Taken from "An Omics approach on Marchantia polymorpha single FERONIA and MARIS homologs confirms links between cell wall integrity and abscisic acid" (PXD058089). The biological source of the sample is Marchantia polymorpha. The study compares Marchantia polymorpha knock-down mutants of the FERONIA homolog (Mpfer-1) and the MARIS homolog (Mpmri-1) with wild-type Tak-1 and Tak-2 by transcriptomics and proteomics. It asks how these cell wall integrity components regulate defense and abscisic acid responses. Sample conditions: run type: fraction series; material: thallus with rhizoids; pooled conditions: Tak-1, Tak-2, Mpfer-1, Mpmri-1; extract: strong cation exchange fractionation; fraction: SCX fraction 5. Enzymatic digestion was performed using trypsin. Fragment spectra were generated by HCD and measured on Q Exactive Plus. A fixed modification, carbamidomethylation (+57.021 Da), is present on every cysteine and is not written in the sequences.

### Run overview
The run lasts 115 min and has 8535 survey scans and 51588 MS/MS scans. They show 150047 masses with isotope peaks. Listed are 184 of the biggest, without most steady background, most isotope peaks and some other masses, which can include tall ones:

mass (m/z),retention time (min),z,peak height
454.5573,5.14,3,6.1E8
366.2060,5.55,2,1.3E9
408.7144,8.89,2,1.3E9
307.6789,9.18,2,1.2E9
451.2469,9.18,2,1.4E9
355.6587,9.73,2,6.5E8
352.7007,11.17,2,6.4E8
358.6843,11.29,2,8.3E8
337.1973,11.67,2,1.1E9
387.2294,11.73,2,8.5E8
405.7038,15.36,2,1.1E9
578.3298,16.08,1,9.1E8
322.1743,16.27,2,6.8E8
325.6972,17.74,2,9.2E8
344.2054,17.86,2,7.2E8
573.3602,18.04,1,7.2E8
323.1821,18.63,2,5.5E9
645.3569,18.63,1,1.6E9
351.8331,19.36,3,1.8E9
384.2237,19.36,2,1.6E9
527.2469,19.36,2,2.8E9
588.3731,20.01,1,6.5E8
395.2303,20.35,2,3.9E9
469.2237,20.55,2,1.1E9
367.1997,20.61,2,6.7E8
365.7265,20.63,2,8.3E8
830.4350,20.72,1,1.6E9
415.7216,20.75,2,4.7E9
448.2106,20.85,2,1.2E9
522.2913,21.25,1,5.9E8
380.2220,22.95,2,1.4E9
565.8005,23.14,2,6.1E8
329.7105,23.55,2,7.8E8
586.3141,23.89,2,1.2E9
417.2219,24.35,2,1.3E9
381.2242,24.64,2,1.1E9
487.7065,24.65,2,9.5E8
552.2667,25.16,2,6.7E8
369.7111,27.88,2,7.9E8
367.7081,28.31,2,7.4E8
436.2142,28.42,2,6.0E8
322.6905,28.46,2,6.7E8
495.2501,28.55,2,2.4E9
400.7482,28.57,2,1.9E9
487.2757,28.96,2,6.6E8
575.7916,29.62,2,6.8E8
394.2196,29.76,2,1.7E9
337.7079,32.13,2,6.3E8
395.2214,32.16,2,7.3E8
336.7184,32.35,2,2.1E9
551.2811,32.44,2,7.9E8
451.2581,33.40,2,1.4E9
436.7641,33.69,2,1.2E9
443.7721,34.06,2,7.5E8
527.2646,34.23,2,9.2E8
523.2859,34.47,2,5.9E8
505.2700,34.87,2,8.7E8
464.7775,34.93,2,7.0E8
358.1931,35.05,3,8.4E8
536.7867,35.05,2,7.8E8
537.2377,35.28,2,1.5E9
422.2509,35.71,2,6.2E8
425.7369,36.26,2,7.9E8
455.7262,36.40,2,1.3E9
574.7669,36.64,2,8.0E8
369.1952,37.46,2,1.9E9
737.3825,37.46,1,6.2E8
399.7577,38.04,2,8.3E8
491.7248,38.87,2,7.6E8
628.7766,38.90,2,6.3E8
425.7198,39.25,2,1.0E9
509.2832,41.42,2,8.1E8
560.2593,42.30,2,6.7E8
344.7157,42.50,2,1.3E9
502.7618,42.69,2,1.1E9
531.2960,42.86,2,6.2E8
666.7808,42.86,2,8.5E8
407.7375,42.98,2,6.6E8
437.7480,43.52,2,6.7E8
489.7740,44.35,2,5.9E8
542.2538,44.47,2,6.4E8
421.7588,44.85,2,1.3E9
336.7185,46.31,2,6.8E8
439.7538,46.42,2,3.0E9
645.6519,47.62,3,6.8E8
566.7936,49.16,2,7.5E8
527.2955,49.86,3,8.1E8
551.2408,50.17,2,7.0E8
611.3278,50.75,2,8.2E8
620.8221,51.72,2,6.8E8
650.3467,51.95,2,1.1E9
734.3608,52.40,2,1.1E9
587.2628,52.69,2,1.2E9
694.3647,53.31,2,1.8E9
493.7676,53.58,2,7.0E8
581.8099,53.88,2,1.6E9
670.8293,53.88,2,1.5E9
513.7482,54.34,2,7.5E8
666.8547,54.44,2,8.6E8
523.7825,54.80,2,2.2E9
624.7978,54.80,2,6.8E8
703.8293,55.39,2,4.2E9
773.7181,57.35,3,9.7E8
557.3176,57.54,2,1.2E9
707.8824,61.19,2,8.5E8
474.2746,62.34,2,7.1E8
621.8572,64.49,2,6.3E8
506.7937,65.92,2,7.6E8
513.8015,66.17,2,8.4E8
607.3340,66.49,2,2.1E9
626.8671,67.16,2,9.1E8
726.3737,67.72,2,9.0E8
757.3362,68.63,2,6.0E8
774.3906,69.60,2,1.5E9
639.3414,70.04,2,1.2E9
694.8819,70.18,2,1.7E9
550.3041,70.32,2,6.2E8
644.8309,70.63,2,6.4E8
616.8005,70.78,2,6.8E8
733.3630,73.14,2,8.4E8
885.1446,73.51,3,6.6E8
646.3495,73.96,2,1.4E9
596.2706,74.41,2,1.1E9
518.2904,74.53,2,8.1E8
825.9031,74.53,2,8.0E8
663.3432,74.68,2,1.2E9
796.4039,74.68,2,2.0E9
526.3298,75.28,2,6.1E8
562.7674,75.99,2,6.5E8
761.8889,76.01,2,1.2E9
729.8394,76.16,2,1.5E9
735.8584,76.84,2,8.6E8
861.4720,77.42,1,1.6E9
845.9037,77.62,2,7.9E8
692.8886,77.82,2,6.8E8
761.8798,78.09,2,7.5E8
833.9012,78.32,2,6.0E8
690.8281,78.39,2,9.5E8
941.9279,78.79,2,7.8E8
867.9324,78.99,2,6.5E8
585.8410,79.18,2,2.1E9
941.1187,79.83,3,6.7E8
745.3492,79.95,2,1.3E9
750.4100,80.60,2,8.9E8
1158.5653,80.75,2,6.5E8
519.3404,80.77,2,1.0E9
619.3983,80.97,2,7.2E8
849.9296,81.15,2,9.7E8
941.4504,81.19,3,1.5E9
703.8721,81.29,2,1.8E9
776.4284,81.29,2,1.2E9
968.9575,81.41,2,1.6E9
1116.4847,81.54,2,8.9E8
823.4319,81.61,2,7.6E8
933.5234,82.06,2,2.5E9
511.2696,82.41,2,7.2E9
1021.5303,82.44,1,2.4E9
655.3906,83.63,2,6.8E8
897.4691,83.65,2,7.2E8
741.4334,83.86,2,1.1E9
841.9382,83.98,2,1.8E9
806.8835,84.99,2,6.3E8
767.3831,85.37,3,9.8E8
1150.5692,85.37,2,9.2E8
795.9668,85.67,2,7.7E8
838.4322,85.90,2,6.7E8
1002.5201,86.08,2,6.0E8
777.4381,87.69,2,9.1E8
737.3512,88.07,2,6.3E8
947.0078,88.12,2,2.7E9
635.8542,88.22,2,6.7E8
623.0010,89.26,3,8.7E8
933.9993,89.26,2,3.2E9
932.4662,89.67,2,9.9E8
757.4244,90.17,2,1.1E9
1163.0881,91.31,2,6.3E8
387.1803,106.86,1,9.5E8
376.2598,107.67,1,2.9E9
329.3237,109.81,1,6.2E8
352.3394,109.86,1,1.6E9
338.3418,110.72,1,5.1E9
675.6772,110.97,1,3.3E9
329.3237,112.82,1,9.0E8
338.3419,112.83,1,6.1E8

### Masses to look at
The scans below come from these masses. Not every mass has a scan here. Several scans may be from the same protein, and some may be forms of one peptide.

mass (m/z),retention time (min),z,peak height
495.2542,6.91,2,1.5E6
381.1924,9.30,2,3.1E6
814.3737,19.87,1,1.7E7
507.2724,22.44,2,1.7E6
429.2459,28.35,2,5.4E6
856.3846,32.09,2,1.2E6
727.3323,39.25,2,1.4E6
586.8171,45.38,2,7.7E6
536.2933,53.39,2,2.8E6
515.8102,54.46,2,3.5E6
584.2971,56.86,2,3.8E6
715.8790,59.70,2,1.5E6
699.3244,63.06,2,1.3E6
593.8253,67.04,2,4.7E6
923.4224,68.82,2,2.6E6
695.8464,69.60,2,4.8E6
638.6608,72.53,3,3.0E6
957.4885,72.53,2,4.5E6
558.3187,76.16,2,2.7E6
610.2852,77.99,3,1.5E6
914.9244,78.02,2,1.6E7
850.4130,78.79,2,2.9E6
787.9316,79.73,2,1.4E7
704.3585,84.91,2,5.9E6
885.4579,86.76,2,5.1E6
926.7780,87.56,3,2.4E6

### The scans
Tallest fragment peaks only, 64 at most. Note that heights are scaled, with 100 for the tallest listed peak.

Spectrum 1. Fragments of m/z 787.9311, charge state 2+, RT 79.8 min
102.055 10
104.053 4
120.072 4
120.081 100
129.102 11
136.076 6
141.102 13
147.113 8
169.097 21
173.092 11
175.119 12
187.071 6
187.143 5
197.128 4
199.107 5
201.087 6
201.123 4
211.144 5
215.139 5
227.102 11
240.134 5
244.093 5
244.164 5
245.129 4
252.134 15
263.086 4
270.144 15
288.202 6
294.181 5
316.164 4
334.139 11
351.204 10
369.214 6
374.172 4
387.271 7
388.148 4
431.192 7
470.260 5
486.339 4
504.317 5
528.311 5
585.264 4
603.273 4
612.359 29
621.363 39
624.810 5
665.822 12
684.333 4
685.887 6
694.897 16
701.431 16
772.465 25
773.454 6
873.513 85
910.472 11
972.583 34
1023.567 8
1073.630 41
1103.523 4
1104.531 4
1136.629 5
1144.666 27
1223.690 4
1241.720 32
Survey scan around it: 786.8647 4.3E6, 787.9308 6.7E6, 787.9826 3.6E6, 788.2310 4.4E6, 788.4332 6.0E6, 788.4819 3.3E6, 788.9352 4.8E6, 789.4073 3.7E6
Interpretation: ADFPATVTANTVVLR, 99%
Protein: MHD domain-containing protein (AXG93_1962s1760, A0A176WE10)
What each peak is: 175.119: y1+, 288.202: y2+, 387.271: y3+, 486.339: y4+, 701.431: y6+, 772.465: y7+, 873.513: y8+, 972.583: y9+, 1073.630: y10+, 1144.666: y11+, 1241.720: y12+, 621.363: y12++, 694.897: y13++, 187.071: b2+, 334.139: b3+, 431.192: b4+, 603.273: b6+, 528.311: y10-H2O++, 612.359: y12-H2O++, 685.887: y13-H2O++, 585.264: b6-H2O+, 684.333: b7-H2O+, 141.102: internal PA-CO, 169.097: internal PA, 173.092: internal AT, 201.123: internal TV, 245.129: internal FP, 252.134: internal PAT-H2O, 270.144: internal PAT, 316.164: internal FPA, 369.214: internal PATV, 470.260: internal PATVT, 120.081: imm. F

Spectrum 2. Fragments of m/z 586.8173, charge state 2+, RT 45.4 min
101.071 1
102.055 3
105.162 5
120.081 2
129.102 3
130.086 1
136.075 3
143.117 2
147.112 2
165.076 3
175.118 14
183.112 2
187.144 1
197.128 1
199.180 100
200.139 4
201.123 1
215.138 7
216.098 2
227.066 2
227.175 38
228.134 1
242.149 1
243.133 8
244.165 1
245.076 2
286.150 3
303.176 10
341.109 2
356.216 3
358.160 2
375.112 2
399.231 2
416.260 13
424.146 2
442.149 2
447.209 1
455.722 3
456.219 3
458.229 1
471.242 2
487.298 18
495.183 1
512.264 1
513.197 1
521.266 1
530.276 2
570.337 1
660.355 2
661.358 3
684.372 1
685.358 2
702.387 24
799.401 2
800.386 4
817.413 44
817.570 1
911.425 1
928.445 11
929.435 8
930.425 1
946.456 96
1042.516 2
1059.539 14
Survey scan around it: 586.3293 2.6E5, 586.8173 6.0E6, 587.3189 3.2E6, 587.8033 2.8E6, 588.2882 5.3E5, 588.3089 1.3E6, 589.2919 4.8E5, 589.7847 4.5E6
Interpretation: LLEDNTALQR, 99%
Protein: GRIP domain-containing protein (Mp_1g14280, A0AAF6AQ19)
What each peak is: 175.118: y1+, 303.176: y2+, 416.260: y3+, 487.298: y4+, 702.387: y6+, 817.413: y7+, 946.456: y8+, 1059.539: y9+, 530.276: y9++, 227.175: b2+, 356.216: b3+, 471.242: b4+, 286.150: y2-NH3+, 399.231: y3-NH3+, 570.337: y5-H2O+, 684.372: y6-H2O+, 685.358: y6-NH3+, 799.401: y7-H2O+, 800.386: y7-NH3+, 928.445: y8-H2O+, 929.435: y8-NH3+, 1042.516: y9-NH3+, 521.266: y9-H2O++, 199.180: a2+, 215.138: internal LE-CO, 216.098: internal NT, 227.066: internal ED-H2O, 242.149: internal LQ, 243.133: internal LE, 245.076: internal ED, 358.160: internal LED, 101.071: imm. Q, 102.055: imm. E

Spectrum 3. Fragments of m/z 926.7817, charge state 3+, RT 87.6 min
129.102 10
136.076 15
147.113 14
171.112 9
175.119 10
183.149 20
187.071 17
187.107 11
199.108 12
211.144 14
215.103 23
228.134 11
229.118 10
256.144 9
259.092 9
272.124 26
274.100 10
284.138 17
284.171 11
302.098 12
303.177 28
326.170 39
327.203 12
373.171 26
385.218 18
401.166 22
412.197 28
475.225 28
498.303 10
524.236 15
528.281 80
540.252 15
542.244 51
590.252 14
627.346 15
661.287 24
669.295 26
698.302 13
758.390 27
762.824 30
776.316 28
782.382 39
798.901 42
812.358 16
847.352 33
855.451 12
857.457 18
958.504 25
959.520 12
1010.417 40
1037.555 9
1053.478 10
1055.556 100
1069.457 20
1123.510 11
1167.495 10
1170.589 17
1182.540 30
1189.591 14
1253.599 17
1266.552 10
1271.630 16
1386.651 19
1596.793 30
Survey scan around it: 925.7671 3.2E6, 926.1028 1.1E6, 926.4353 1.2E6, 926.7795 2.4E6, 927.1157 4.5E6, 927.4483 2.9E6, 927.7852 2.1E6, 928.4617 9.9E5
Interpretation: VDGEPWQQELPLDTDPTVMEITHK, 99%
Protein: Diacylglycerol kinase (AXG93_3256s1400, A0A176VKG7)
What each peak is: 147.113: y1+, 284.171: y2+, 385.218: y3+, 498.303: y4+, 627.346: y5+, 758.390: y6+, 857.457: y7+, 958.504: y8+, 1055.556: y9+, 528.281: y9++, 1170.589: y10+, 1271.630: y11+, 1386.651: y12+, 1596.793: y14+, 798.901: y14++, 1189.591: y20++, 215.103: b2+, 272.124: b3+, 401.166: b4+, 812.358: b7+, 1069.457: b9+, 1182.540: b10+, 129.102: y1-H2O+, 187.107: a2+, 373.171: a4+, 171.112: internal PT-CO, 183.149: internal LP-CO, 187.071: internal GE, 199.108: internal PT, 211.144: internal LP, 229.118: internal LD, 256.144: internal PW-CO, 284.138: internal PW, 302.098: internal DGE, 326.170: internal PLD, 412.197: internal PWQ, 475.225: internal MEIT, 540.252: internal PWQQ, 542.244: internal PLDTD, 669.295: internal PWQQE, 782.382: internal PWQQEL

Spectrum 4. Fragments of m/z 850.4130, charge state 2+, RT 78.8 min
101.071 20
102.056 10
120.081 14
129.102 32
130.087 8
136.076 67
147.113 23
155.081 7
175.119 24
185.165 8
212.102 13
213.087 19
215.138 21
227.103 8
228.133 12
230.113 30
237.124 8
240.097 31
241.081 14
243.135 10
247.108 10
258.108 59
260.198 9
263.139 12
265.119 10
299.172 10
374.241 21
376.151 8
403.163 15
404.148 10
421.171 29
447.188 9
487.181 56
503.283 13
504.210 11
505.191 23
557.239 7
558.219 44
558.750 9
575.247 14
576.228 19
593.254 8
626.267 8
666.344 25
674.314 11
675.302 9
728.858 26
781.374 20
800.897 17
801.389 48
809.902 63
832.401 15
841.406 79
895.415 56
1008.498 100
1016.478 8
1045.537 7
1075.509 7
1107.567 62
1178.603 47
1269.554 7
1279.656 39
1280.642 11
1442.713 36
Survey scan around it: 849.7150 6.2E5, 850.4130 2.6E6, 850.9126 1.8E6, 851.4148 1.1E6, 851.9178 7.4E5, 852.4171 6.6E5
Interpretation: QEYTAVLNDYENLK, 99%
Protein: GRIP domain-containing protein (Mp_1g14280, A0AAF6AQ19)
What each peak is: 147.113: y1+, 260.198: y2+, 374.241: y3+, 503.283: y4+, 666.344: y5+, 781.374: y6+, 895.415: y7+, 1008.498: y8+, 1107.567: y9+, 1178.603: y10+, 1279.656: y11+, 1442.713: y12+, 258.108: b2+, 421.171: b3+, 593.254: b5+, 129.102: y1-H2O+, 130.087: y1-NH3+, 240.097: b2-H2O+, 241.081: b2-NH3+, 403.163: b3-H2O+, 404.148: b3-NH3+, 504.210: b4-H2O+, 505.191: b4-NH3+, 575.247: b5-H2O+, 576.228: b5-NH3+, 674.314: b6-H2O+, 675.302: b6-NH3+, 101.071: a1+, 230.113: a2+, 841.406: p-H2O++, 228.133: internal LN, 237.124: internal YT-CO, 247.108: internal YT-H2O, 265.119: internal YT, 102.056: imm. E, 136.076: imm. Y

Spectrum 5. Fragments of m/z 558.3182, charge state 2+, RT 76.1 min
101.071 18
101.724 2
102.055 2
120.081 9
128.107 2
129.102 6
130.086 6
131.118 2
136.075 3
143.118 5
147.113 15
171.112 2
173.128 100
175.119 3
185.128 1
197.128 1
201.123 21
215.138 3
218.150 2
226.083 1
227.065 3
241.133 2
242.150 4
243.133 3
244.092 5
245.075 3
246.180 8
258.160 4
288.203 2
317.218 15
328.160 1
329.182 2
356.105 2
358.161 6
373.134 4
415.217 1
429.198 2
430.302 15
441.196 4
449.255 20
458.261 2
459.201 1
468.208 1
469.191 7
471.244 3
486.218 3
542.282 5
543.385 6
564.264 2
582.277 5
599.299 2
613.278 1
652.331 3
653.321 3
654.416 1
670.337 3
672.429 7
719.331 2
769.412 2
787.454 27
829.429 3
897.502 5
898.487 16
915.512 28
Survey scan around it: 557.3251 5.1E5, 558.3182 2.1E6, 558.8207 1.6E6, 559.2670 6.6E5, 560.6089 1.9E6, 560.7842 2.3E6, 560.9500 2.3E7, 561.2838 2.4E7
Interpretation: SLQDEILAVK, 99%
Protein: Uncharacterized protein (AXG93_1054s1180, A0A176WP10)
What each peak is: 147.113: y1+, 246.180: y2+, 317.218: y3+, 430.302: y4+, 543.385: y5+, 672.429: y6+, 787.454: y7+, 915.512: y8+, 458.261: y8++, 201.123: b2+, 329.182: b3+, 129.102: y1-H2O+, 130.086: y1-NH3+, 654.416: y6-H2O+, 897.502: y8-H2O+, 898.487: y8-NH3+, 449.255: y8-H2O++, 173.128: a2+, 143.118: internal AV-CO, 171.112: internal AV, 185.128: internal LA, 215.138: internal EI-CO, 227.065: internal DE-H2O, 242.150: internal LQ, 243.133: internal EI, 244.092: internal QD, 245.075: internal DE, 358.161: internal DEI, 373.134: internal QDE, 471.244: internal DEIL, 486.218: internal LQDE, 101.071: imm. Q, 102.055: imm. E

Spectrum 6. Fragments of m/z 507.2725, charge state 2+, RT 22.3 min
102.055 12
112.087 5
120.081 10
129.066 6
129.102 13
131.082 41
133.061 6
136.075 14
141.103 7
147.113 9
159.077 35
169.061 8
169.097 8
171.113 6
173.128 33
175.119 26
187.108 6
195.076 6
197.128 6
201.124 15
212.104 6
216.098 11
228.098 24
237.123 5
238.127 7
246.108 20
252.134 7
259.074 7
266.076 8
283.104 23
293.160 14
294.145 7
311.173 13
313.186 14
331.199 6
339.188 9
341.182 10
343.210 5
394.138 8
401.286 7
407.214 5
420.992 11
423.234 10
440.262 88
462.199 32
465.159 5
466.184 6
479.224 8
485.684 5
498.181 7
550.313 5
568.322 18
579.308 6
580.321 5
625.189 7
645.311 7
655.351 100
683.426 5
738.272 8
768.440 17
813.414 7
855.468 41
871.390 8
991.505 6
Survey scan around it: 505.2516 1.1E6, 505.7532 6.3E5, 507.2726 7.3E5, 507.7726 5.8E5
Interpretation: SASISQPPAR, 99%
Protein: Uncharacterized protein (AXG93_1054s1180, A0A176WP10)
What each peak is: 175.119: y1+, 343.210: y3+, 440.262: y4+, 568.322: y5+, 655.351: y6+, 768.440: y7+, 855.468: y8+, 159.077: b2+, 246.108: b3+, 423.234: y4-NH3+, 228.098: b3-H2O+, 341.182: b4-H2O+, 131.082: a2+, 141.103: internal PA-CO, 169.097: internal PA, 173.128: internal SI-CO, 201.124: internal SI, 216.098: internal SQ, 112.087: imm. R-NH3

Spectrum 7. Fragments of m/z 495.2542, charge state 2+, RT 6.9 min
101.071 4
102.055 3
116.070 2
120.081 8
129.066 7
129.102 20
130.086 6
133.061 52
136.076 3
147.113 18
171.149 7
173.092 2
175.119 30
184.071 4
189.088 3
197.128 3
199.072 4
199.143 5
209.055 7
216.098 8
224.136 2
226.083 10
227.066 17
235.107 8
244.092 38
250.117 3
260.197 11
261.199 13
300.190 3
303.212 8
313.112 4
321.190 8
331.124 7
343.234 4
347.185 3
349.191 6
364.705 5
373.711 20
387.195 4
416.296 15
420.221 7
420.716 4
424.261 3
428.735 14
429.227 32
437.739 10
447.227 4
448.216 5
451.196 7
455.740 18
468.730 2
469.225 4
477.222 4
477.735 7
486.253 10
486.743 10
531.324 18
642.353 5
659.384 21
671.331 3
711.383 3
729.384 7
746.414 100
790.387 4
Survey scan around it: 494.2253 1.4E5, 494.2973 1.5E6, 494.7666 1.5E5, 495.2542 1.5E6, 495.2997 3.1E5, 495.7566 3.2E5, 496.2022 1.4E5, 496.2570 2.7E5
Interpretation: DQSQDLKR, 99%
Protein: Uncharacterized protein (AXG93_1054s1180, A0A176WP10)
What each peak is: 175.119: y1+, 303.212: y2+, 416.296: y3+, 531.324: y4+, 659.384: y5+, 746.414: y6+, 373.711: y6++, 437.739: y7++, 244.092: b2+, 331.124: b3+, 642.353: y5-NH3+, 321.190: y5-H2O++, 729.384: y6-NH3+, 364.705: y6-H2O++, 428.735: y7-H2O++, 429.227: y7-NH3++, 226.083: b2-H2O+, 227.066: b2-NH3+, 313.112: b3-H2O+, 216.098: a2+, 486.253: p-H2O++, 486.743: p-NH3++, 101.071: imm. Q

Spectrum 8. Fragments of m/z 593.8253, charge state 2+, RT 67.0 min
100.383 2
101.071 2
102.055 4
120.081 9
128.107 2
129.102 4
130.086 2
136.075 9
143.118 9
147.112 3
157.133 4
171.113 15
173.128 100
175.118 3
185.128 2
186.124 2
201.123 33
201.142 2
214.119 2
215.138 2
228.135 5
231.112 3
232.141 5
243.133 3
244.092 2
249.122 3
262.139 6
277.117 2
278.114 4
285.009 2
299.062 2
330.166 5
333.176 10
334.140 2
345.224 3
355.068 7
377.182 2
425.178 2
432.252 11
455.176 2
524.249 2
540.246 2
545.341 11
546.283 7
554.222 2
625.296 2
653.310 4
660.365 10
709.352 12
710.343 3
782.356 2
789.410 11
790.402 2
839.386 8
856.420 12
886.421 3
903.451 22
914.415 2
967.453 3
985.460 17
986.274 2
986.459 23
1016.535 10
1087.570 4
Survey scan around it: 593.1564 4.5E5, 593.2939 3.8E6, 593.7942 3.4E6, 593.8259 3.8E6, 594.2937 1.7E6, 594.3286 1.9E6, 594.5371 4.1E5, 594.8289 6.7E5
Interpretation: VALNEDLSIGR, 99%
Protein: MHD domain-containing protein (AXG93_1962s1760, A0A176WE10)
What each peak is: 175.118: y1+, 232.141: y2+, 345.224: y3+, 432.252: y4+, 545.341: y5+, 660.365: y6+, 789.410: y7+, 903.451: y8+, 1016.535: y9+, 1087.570: y10+, 171.113: b2+, 886.421: y8-NH3+, 143.118: a2+, 102.055: imm. E
Likely co-fragmented peptide: SLEFYNVADK (2+, m/z 593.29): 147.112: y1+, 201.123: b2+, 262.139: y2+, 330.166: b3+, 333.176: y3+, 546.283: y5+, 709.352: y6+, 856.420: y7+, 985.460: y8+

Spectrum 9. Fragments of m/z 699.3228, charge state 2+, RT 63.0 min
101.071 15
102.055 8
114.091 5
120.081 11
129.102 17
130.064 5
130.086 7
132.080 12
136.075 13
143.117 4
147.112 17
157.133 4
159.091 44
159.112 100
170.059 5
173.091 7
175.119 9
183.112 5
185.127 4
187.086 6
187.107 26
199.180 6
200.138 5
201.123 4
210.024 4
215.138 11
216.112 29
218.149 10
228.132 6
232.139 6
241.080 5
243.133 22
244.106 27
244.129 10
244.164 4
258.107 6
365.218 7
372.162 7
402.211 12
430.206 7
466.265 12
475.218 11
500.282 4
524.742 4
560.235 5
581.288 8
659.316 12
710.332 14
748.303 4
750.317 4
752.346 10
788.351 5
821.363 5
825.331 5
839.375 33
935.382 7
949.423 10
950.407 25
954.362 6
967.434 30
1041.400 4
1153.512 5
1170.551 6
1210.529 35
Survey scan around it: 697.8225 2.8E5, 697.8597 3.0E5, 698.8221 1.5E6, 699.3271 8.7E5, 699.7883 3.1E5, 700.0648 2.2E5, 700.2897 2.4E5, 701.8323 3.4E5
Interpretation: SVGWQEEDTFAK as its M+1 isotope, 99%
Protein: Uncharacterized protein (AXG93_1054s1180, A0A176WP10)
What each peak is: 147.112: y1+, 218.149: y2+, 365.218: y3+, 466.265: y4+, 581.288: y5+, 710.332: y6+, 839.375: y7+, 967.434: y8+, 1153.512: y9+, 1210.529: y10+, 187.107: b2+, 244.129: b3+, 430.206: b4+, 129.102: y1-H2O+, 130.086: y1-NH3+, 200.138: y2-H2O+, 201.123: y2-NH3+, 821.363: y7-H2O+, 949.423: y8-H2O+, 950.407: y8-NH3+, 475.218: y8-H2O++, 159.112: a2+, 402.211: a4+, 216.112: internal GW-CO, 244.106: internal GW, 258.107: internal QE, 372.162: internal GWQ, 101.071: imm. Q, 102.055: imm. E, 120.081: imm. F, 159.091: imm. W

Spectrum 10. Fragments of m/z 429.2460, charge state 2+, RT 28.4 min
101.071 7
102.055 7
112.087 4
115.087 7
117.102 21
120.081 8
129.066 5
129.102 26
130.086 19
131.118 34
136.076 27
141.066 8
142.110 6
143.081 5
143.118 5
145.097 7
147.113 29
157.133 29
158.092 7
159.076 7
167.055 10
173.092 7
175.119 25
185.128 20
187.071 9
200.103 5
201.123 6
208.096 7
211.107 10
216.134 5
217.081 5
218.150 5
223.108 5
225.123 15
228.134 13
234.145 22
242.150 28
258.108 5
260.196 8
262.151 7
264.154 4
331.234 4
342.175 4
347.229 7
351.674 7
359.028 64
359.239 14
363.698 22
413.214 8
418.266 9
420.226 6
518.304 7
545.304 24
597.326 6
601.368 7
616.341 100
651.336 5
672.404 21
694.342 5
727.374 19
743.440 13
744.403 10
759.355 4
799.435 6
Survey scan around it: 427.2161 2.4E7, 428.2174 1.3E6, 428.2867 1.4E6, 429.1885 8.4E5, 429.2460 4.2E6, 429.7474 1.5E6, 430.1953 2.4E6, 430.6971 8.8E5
Interpretation: LQAGEALR, 99%
Protein: GRIP domain-containing protein (Mp_1g14280, A0AAF6AQ19)
What each peak is: 175.119: y1+, 359.239: y3+, 545.304: y5+, 616.341: y6+, 744.403: y7+, 242.150: b2+, 158.092: y1-NH3+, 727.374: y7-NH3+, 363.698: y7-H2O++, 225.123: b2-NH3+, 258.108: internal AGE, 101.071: imm. Q, 102.055: imm. E, 112.087: imm. R-NH3
Likely co-fragmented peptide: LAAAQAAIK (2+, m/z 428.77): 147.113: y1+, 185.128: b2+, 260.196: y2+, 331.234: y3+, 601.368: y6+, 672.404: y7+, 743.440: y8+

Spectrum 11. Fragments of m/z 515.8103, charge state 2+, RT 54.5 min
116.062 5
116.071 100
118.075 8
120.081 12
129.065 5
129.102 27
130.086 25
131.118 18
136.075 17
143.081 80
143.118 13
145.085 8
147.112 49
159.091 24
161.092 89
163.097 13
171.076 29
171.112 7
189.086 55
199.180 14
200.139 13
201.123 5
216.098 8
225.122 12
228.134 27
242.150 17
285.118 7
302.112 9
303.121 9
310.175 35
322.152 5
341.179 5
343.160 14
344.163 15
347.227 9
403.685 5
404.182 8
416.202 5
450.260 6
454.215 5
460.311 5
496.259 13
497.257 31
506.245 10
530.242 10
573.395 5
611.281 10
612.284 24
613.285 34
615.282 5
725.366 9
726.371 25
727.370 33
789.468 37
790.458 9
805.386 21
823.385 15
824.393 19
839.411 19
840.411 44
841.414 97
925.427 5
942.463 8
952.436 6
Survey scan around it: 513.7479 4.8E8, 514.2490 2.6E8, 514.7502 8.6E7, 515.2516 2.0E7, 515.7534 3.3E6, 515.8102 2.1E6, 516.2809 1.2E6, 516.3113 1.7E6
Interpretation: LQSEILTVK, 90%
Protein: Uncharacterized protein (AXG93_1054s1180, A0A176WP10)
What each peak is: 147.112: y1+, 347.227: y3+, 460.311: y4+, 573.395: y5+, 789.468: y7+, 242.150: b2+, 129.102: y1-H2O+, 130.086: y1-NH3+, 450.260: y8-H2O++, 225.122: b2-NH3+

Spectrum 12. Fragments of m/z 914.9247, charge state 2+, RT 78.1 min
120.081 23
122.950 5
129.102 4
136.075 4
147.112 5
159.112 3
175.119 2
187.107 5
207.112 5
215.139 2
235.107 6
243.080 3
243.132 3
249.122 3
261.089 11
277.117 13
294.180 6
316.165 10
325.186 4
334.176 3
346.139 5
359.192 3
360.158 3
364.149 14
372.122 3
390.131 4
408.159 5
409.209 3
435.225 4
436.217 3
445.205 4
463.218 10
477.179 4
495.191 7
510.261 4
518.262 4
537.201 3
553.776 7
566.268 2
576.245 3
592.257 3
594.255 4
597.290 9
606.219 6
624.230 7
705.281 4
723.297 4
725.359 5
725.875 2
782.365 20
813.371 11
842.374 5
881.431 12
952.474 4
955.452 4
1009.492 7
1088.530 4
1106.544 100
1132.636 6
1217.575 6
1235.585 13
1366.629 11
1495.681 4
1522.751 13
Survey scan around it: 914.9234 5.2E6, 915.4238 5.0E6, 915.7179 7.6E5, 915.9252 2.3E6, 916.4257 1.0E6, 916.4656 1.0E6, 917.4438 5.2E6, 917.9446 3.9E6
Interpretation: VSFEMEPGAVGQSTDFK, 99%
Protein: MHD domain-containing protein (AXG93_1962s1760, A0A176WE10)
What each peak is: 147.112: y1+, 294.180: y2+, 409.209: y3+, 510.261: y4+, 597.290: y5+, 782.365: y7+, 881.431: y8+, 952.474: y9+, 1009.492: y10+, 1106.544: y11+, 553.776: y11++, 1235.585: y12+, 1366.629: y13+, 1495.681: y14+, 187.107: b2+, 334.176: b3+, 463.218: b4+, 594.255: b5+, 723.297: b6+, 129.102: y1-H2O+, 1088.530: y11-H2O+, 1217.575: y12-H2O+, 813.371: y15-NH3++, 316.165: b3-H2O+, 445.205: b4-H2O+, 576.245: b5-H2O+, 705.281: b6-H2O+, 159.112: a2+, 435.225: a4+, 207.112: internal SF-CO, 235.107: internal SF, 243.080: internal EM-H2O, 249.122: internal FE-CO, 261.089: internal EM, 277.117: internal FE, 325.186: internal PGAV, 346.139: internal SFE-H2O, 364.149: internal SFE, 372.122: internal EME-H2O, 390.131: internal EME, 408.159: internal FEM, 495.191: internal SFEM, 537.201: internal FEME, 120.081: imm. F

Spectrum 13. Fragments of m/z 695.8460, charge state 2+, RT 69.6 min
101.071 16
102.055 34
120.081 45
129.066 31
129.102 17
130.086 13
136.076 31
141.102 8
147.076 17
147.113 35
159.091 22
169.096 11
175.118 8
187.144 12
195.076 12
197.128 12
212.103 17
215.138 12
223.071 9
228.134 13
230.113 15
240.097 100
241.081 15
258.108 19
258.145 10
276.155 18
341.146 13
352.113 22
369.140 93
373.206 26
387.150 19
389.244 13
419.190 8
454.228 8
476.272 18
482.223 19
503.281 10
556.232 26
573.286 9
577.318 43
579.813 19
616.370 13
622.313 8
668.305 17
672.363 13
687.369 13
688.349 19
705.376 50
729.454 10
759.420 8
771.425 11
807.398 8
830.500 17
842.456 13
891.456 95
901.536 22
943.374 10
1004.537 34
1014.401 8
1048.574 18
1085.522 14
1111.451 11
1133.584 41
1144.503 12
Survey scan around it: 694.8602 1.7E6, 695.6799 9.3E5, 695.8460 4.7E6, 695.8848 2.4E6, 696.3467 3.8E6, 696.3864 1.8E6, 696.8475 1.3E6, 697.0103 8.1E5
Interpretation: EQELWQTSLEK, 99%
Protein: GRIP domain-containing protein (Mp_1g14280, A0AAF6AQ19)
What each peak is: 147.113: y1+, 276.155: y2+, 476.272: y4+, 577.318: y5+, 705.376: y6+, 891.456: y7+, 1004.537: y8+, 1133.584: y9+, 258.108: b2+, 387.150: b3+, 129.102: y1-H2O+, 130.086: y1-NH3+, 258.145: y2-H2O+, 687.369: y6-H2O+, 688.349: y6-NH3+, 622.313: y10-H2O++, 240.097: b2-H2O+, 241.081: b2-NH3+, 369.140: b3-H2O+, 482.223: b4-H2O+, 668.305: b5-H2O+, 102.055: a1+, 230.113: a2+, 101.071: imm. Q, 159.091: imm. W

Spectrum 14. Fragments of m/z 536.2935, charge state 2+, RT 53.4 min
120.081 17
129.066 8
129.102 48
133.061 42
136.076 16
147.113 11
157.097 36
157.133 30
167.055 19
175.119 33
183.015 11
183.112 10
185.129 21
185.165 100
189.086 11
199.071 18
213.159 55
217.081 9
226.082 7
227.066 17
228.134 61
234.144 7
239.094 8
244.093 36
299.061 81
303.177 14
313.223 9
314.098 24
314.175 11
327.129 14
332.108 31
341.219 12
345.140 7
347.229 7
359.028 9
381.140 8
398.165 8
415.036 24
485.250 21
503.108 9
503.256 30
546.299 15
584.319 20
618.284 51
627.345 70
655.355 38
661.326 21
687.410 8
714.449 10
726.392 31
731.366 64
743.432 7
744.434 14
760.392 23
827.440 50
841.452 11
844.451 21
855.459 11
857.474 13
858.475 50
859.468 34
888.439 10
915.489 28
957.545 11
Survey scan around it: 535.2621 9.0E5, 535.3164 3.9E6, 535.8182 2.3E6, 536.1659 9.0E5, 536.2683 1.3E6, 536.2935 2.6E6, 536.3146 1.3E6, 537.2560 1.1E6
Interpretation: GVALLDAEQR, 99%
Protein: GRIP domain-containing protein (Mp_1g14280, A0AAF6AQ19)
What each peak is: 175.119: y1+, 303.177: y2+, 503.256: y4+, 618.284: y5+, 731.366: y6+, 844.451: y7+, 915.489: y8+, 157.097: b2+, 228.134: b3+, 341.219: b4+, 485.250: y4-H2O+, 129.102: a2+, 313.223: a4+

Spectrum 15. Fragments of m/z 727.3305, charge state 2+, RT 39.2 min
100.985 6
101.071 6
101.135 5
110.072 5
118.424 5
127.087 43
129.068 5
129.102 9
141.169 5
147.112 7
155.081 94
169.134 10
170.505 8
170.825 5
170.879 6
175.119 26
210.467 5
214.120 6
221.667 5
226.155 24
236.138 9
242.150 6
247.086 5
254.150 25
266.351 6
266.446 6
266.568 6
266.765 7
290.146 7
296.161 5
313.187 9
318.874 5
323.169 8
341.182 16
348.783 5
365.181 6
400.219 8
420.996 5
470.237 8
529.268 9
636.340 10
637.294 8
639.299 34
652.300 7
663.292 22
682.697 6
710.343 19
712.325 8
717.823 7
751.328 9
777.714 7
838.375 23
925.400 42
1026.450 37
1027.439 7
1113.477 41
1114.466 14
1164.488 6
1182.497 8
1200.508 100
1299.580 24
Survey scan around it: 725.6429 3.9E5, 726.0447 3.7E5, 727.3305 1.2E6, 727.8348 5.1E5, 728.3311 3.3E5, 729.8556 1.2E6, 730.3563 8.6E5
Interpretation: GPVSSTSSNAFEDR, 99%
Protein: Uncharacterized protein (AXG93_1054s1180, A0A176WP10)
What each peak is: 175.119: y1+, 290.146: y2+, 637.294: y5+, 838.375: y7+, 925.400: y8+, 1026.450: y9+, 1113.477: y10+, 1200.508: y11+, 1299.580: y12+, 155.081: b2+, 254.150: b3+, 341.182: b4+, 1182.497: y11-H2O+, 236.138: b3-H2O+, 323.169: b4-H2O+, 127.087: a2+, 226.155: a3+, 313.187: a4+

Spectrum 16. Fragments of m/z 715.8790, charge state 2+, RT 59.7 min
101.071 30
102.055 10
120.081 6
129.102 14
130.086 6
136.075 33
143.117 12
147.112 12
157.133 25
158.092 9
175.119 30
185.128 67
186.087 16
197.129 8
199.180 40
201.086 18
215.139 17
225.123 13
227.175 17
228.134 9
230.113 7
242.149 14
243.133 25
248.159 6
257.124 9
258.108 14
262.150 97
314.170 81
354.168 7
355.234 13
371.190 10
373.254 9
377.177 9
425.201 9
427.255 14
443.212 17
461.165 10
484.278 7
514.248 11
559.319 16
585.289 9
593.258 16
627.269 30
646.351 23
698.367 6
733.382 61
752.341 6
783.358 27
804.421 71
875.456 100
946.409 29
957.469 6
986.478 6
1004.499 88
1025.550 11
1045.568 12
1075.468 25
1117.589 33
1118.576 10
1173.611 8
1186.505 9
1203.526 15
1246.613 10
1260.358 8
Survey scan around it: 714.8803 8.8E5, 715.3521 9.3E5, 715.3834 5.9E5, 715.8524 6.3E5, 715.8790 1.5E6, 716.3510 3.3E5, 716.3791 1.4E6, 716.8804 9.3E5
Interpretation: LAELEAASSGEVVR, 99%
Protein: GRIP domain-containing protein (Mp_1g14280, A0AAF6AQ19)
What each peak is: 175.119: y1+, 373.254: y3+, 559.319: y5+, 646.351: y6+, 733.382: y7+, 804.421: y8+, 875.456: y9+, 1004.499: y10+, 1117.589: y11+, 185.128: b2+, 314.170: b3+, 427.255: b4+, 698.367: b7+, 158.092: y1-NH3+, 157.133: a2+, 201.086: internal AE, 215.139: internal EL-CO, 225.123: internal EL-H2O, 230.113: internal AAS, 243.133: internal EL, 443.212: internal AELE, 102.055: imm. E

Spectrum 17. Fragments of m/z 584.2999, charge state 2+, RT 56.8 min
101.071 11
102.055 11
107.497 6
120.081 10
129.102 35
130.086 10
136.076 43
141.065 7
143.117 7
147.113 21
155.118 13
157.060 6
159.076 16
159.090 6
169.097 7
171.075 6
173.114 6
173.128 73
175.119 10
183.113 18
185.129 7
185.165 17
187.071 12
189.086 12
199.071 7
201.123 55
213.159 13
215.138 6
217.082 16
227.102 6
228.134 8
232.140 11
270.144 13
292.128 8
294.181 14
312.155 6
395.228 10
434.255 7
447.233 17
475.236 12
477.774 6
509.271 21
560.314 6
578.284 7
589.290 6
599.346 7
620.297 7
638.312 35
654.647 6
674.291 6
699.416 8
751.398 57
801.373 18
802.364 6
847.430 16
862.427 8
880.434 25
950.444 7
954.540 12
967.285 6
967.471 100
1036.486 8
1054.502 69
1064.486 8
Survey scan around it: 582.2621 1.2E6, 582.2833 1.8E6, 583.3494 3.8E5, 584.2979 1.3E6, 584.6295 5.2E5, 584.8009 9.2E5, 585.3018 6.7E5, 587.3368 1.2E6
Interpretation: LSSELENTFK, 99%
Protein: GRIP domain-containing protein (Mp_1g14280, A0AAF6AQ19)
What each peak is: 147.113: y1+, 294.181: y2+, 395.228: y3+, 509.271: y4+, 638.312: y5+, 751.398: y6+, 880.434: y7+, 967.471: y8+, 1054.502: y9+, 201.123: b2+, 129.102: y1-H2O+, 130.086: y1-NH3+, 620.297: y5-H2O+, 862.427: y7-H2O+, 950.444: y8-NH3+, 475.236: y8-H2O++, 1036.486: y9-H2O+, 183.113: b2-H2O+, 270.144: b3-H2O+, 173.128: a2+, 189.086: internal SE-CO, 199.071: internal SE-H2O, 217.082: internal SE, 102.055: imm. E, 120.081: imm. F

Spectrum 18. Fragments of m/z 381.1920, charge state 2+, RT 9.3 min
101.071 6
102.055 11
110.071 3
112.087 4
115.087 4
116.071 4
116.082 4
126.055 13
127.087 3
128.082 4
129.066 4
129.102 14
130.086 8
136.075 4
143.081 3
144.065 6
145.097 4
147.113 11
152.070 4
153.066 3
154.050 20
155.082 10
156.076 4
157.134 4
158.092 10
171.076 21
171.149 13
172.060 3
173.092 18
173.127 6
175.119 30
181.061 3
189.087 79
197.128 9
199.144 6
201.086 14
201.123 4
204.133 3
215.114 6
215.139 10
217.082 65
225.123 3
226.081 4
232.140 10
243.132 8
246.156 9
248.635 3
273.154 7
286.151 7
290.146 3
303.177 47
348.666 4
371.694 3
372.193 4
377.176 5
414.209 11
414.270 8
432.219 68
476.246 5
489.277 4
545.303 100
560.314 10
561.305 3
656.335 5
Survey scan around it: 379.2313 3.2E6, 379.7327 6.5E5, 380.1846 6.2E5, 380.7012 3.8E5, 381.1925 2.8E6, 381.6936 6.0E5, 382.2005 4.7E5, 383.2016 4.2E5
Interpretation: SEIEAGR, 90%
Protein: GRIP domain-containing protein (Mp_1g14280, A0AAF6AQ19)
What each peak is: 175.119: y1+, 232.140: y2+, 303.177: y3+, 432.219: y4+, 545.303: y5+, 273.154: y5++, 217.082: b2+, 158.092: y1-NH3+, 215.114: y2-NH3+, 286.151: y3-NH3+, 414.209: y4-H2O+, 656.335: y6-H2O+, 189.087: a2+, 101.071: internal AG-CO, 129.066: internal AG, 173.092: internal EA-CO, 201.086: internal EA, 215.139: internal EI-CO, 225.123: internal EI-H2O, 243.132: internal EI, 102.055: imm. E, 112.087: imm. R-NH3

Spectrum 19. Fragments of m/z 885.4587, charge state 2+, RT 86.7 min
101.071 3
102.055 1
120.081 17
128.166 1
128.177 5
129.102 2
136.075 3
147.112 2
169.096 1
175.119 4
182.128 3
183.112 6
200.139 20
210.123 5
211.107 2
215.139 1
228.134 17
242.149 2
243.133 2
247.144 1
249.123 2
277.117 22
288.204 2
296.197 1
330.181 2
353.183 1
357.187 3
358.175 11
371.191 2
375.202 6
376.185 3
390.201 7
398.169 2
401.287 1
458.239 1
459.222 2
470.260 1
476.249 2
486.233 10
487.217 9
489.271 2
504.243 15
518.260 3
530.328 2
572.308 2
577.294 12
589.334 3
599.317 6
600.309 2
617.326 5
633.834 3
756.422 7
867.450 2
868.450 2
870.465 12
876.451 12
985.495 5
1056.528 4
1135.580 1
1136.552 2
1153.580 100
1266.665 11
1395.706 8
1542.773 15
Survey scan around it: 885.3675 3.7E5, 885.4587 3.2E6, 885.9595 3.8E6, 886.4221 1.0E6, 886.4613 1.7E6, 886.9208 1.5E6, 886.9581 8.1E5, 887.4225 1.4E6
Interpretation: QVFELPADNPEEILR, 99%
Protein: Diacylglycerol kinase (AXG93_3256s1400, A0A176VKG7)
What each peak is: 175.119: y1+, 288.204: y2+, 401.287: y3+, 530.328: y4+, 756.422: y6+, 870.465: y7+, 985.495: y8+, 1056.528: y9+, 1153.580: y10+, 577.294: y10++, 1266.665: y11+, 633.834: y11++, 1395.706: y12+, 1542.773: y13+, 228.134: b2+, 375.202: b3+, 504.243: b4+, 617.326: b5+, 1135.580: y10-H2O+, 1136.552: y10-NH3+, 210.123: b2-H2O+, 211.107: b2-NH3+, 357.187: b3-H2O+, 358.175: b3-NH3+, 486.233: b4-H2O+, 487.217: b4-NH3+, 599.317: b5-H2O+, 101.071: a1+, 200.139: a2+, 476.249: a4+, 589.334: a5+, 876.451: p-H2O++, 169.096: internal PA, 215.139: internal EL-CO, 243.133: internal EL, 247.144: internal VF, 249.123: internal FE-CO, 277.117: internal FE, 376.185: internal VFE, 390.201: internal FEL, 398.169: internal PADN, 489.271: internal VFEL, 102.055: imm. E, 120.081: imm. F

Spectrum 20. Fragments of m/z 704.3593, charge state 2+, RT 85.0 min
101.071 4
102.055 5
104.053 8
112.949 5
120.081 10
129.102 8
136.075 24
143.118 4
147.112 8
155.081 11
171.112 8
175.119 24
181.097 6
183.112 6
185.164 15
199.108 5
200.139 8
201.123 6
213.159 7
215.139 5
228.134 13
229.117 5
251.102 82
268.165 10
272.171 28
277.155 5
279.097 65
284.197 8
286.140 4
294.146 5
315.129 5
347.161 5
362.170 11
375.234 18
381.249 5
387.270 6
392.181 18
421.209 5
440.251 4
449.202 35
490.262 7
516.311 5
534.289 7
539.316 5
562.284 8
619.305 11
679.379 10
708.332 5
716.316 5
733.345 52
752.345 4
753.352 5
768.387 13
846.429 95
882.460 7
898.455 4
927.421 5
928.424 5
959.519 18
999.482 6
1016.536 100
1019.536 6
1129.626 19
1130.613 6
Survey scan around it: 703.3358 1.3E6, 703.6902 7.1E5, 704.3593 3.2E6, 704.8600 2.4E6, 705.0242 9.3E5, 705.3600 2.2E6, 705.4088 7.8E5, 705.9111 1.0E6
Interpretation: DYLGILNEDSLR, 99%
Protein: MHD domain-containing protein (AXG93_1962s1760, A0A176WE10)
What each peak is: 175.119: y1+, 375.234: y3+, 490.262: y4+, 619.305: y5+, 733.345: y6+, 846.429: y7+, 959.519: y8+, 1016.536: y9+, 1129.626: y10+, 279.097: b2+, 392.181: b3+, 449.202: b4+, 562.284: b5+, 716.316: y6-NH3+, 251.102: a2+, 421.209: a4+, 534.289: a5+, 143.118: internal LG-CO, 171.112: internal LG, 183.112: internal SL-H2O, 200.139: internal LN-CO, 201.123: internal SL, 228.134: internal LN, 277.155: internal YL, 284.197: internal LGI, 102.055: imm. E, 136.075: imm. Y

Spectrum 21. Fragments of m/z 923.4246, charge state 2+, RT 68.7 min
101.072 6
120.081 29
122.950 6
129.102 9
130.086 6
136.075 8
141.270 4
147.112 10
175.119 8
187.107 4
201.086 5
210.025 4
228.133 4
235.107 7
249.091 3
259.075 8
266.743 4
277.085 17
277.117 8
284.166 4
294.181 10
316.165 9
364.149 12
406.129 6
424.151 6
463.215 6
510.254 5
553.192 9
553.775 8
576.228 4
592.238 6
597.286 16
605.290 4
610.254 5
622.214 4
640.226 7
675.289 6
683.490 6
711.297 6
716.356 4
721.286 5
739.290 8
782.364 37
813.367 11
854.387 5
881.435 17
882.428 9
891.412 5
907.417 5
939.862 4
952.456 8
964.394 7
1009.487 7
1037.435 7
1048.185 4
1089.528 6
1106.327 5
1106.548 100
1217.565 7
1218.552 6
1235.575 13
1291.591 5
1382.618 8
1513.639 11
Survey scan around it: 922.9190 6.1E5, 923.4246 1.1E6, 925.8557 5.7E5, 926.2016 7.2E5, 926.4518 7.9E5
Interpretation: VSFEM[Oxidation]EPGAVGQSTDFK as its M+1 isotope, 99%
Protein: MHD domain-containing protein (AXG93_1962s1760, A0A176WE10)
What each peak is: 147.112: y1+, 294.181: y2+, 510.254: y4+, 597.286: y5+, 782.364: y7+, 881.435: y8+, 952.456: y9+, 1009.487: y10+, 1106.548: y11+, 553.775: y11++, 1235.575: y12+, 1382.618: y13+, 187.107: b2+, 463.215: b4+, 610.254: b5+, 739.290: b6+, 964.394: b9+, 129.102: y1-H2O+, 130.086: y1-NH3+, 1089.528: y11-NH3+, 1217.565: y12-H2O+, 1218.552: y12-NH3+, 316.165: b3-H2O+, 592.238: b5-H2O+, 721.286: b6-H2O+, 711.297: a6+, 228.133: internal GAV, 235.107: internal SF, 249.091: internal EM[Oxidation]-CO, 259.075: internal EM[Oxidation]-H2O, 277.085: internal EM[Oxidation], 277.117: internal FE, 364.149: internal SFE, 406.129: internal EM[Oxidation]E, 424.151: internal FEM[Oxidation], 553.192: internal FEM[Oxidation]E, 101.072: imm. Q, 120.081: imm. F

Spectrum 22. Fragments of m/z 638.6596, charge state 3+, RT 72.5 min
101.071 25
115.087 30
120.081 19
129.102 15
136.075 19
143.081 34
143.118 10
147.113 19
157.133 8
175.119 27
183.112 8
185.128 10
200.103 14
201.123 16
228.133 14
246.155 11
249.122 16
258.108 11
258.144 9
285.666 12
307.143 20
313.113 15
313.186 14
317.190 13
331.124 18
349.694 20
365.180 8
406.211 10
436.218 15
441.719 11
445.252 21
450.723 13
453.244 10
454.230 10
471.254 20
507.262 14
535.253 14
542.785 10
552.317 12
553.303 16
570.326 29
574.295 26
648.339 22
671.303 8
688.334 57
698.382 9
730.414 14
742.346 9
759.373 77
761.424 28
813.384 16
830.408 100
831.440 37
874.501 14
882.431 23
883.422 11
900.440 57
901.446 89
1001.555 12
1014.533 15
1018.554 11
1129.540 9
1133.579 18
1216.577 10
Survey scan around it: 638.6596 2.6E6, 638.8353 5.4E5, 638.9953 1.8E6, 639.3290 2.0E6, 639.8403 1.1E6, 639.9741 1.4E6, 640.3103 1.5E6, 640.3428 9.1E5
Interpretation: QALSAVQSDLAAANEQAAR, 99%
Protein: GRIP domain-containing protein (Mp_1g14280, A0AAF6AQ19)
What each peak is: 175.119: y1+, 246.155: y2+, 317.190: y3+, 445.252: y4+, 574.295: y5+, 688.334: y6+, 759.373: y7+, 830.408: y8+, 901.446: y9+, 1014.533: y10+, 1216.577: y12+, 200.103: b2+, 313.186: b3+, 471.254: b5+, 570.326: b6+, 698.382: b7+, 900.440: b9+, 671.303: y6-NH3+, 742.346: y7-NH3+, 813.384: y8-NH3+, 453.244: b5-H2O+, 454.230: b5-NH3+, 552.317: b6-H2O+, 553.303: b6-NH3+, 882.431: b9-H2O+, 883.422: b9-NH3+, 101.071: a1+, 115.087: internal AA-CO, 143.081: internal AA, 157.133: internal AL-CO, 183.112: internal LS-H2O, 185.128: internal AL, 201.123: internal LS, 228.133: internal VQ, 258.108: internal EQ, 258.144: internal SAV, 313.113: internal QSD-H2O, 331.124: internal QSD

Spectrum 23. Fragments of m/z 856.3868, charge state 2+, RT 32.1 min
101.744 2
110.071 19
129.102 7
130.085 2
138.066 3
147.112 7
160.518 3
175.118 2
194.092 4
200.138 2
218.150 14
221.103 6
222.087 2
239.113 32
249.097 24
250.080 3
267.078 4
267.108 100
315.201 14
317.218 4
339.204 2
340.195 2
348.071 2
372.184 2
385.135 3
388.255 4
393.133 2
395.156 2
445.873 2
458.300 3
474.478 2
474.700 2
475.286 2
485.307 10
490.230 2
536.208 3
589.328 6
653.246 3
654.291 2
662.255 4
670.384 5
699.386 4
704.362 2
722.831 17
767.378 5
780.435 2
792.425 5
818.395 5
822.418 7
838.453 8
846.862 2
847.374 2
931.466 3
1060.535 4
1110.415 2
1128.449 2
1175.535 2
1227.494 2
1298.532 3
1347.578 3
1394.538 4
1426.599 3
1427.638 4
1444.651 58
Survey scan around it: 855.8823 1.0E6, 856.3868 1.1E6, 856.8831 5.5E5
Interpretation: HEPGDDELNDNSAVAK as its M+1 isotope, 99%
Protein: Uncharacterized protein (AXG93_1054s1180, A0A176WP10)
What each peak is: 147.112: y1+, 218.150: y2+, 317.218: y3+, 388.255: y4+, 475.286: y5+, 589.328: y6+, 704.362: y7+, 818.395: y8+, 1060.535: y10+, 1175.535: y11+, 1444.651: y14+, 722.831: y14++, 267.108: b2+, 536.208: b5+, 662.255: b12++, 1394.538: b13+, 129.102: y1-H2O+, 130.085: y1-NH3+, 200.138: y2-H2O+, 1427.638: y14-NH3+, 249.097: b2-H2O+, 653.246: b12-H2O++, 239.113: a2+, 847.374: p-NH3++, 372.184: internal NSAV, 385.135: internal PGDD, 110.071: imm. H

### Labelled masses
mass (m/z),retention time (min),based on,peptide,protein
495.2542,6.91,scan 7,DQSQDLKR,Uncharacterized protein (A0A176WP10)
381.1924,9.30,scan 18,SEIEAGR,GRIP domain-containing protein (A0AAF6AQ19)
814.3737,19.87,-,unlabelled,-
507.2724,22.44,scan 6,SASISQPPAR,Uncharacterized protein (A0A176WP10)
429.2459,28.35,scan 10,LQAGEALR,GRIP domain-containing protein (A0AAF6AQ19)
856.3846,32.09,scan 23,HEPGDDELNDNSAVAK as its M+1 isotope,Uncharacterized protein (A0A176WP10)
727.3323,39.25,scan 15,GPVSSTSSNAFEDR,Uncharacterized protein (A0A176WP10)
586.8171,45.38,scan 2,LLEDNTALQR,GRIP domain-containing protein (A0AAF6AQ19)
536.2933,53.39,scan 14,GVALLDAEQR,GRIP domain-containing protein (A0AAF6AQ19)
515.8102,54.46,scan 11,LQSEILTVK,Uncharacterized protein (A0A176WP10)
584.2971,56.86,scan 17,LSSELENTFK,GRIP domain-containing protein (A0AAF6AQ19)
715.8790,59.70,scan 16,LAELEAASSGEVVR,GRIP domain-containing protein (A0AAF6AQ19)
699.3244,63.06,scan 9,SVGWQEEDTFAK as its M+1 isotope,Uncharacterized protein (A0A176WP10)
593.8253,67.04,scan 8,VALNEDLSIGR,MHD domain-containing protein (A0A176WE10)
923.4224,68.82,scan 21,VSFEM[Oxidation]EPGAVGQSTDFK as its M+1 isotope,MHD domain-containing protein (A0A176WE10)
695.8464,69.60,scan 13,EQELWQTSLEK,GRIP domain-containing protein (A0AAF6AQ19)
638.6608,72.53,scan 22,QALSAVQSDLAAANEQAAR,GRIP domain-containing protein (A0AAF6AQ19)
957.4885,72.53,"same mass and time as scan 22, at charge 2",QALSAVQSDLAAANEQAAR,GRIP domain-containing protein (A0AAF6AQ19)
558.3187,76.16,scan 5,SLQDEILAVK,Uncharacterized protein (A0A176WP10)
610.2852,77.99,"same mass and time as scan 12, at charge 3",VSFEMEPGAVGQSTDFK,MHD domain-containing protein (A0A176WE10)
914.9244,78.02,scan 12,VSFEMEPGAVGQSTDFK,MHD domain-containing protein (A0A176WE10)
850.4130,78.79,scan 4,QEYTAVLNDYENLK,GRIP domain-containing protein (A0AAF6AQ19)
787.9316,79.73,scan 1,ADFPATVTANTVVLR,MHD domain-containing protein (A0A176WE10)
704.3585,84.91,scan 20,DYLGILNEDSLR,MHD domain-containing protein (A0A176WE10)
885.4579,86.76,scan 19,QVFELPADNPEEILR,Diacylglycerol kinase (A0A176VKG7)
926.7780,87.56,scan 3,VDGEPWQQELPLDTDPTVMEITHK,Diacylglycerol kinase (A0A176VKG7)

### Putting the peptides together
- Scans 1, 8, 12, 20 and 21: 4 peptides of MHD domain-containing protein (AXG93_1962s1760, A0A176WE10). These scans cover residues 94-105, 227-237, 319-333 and 343-359 of its 507 residues.
- Scans 2, 4, 10, 13, 14, 16, 17, 18 and 22: 9 peptides of GRIP domain-containing protein (Mp_1g14280, A0AAF6AQ19). These scans cover residues 139-145, 264-273, 582-589, 701-714, 736-746, 781-799, 874-883, 937-950 and 974-983 of its 1161 residues.
- Scans 3 and 19: 2 peptides of Diacylglycerol kinase (AXG93_3256s1400, A0A176VKG7). These scans cover residues 112-126 and 427-450 of its 503 residues.
- Scans 5, 6, 7, 9, 11, 15 and 23: 7 peptides of Uncharacterized protein (AXG93_1054s1180, A0A176WP10). These scans cover residues 247-262, 376-383, 600-608, 719-728, 822-833 and 1488-1511 of its 1612 residues.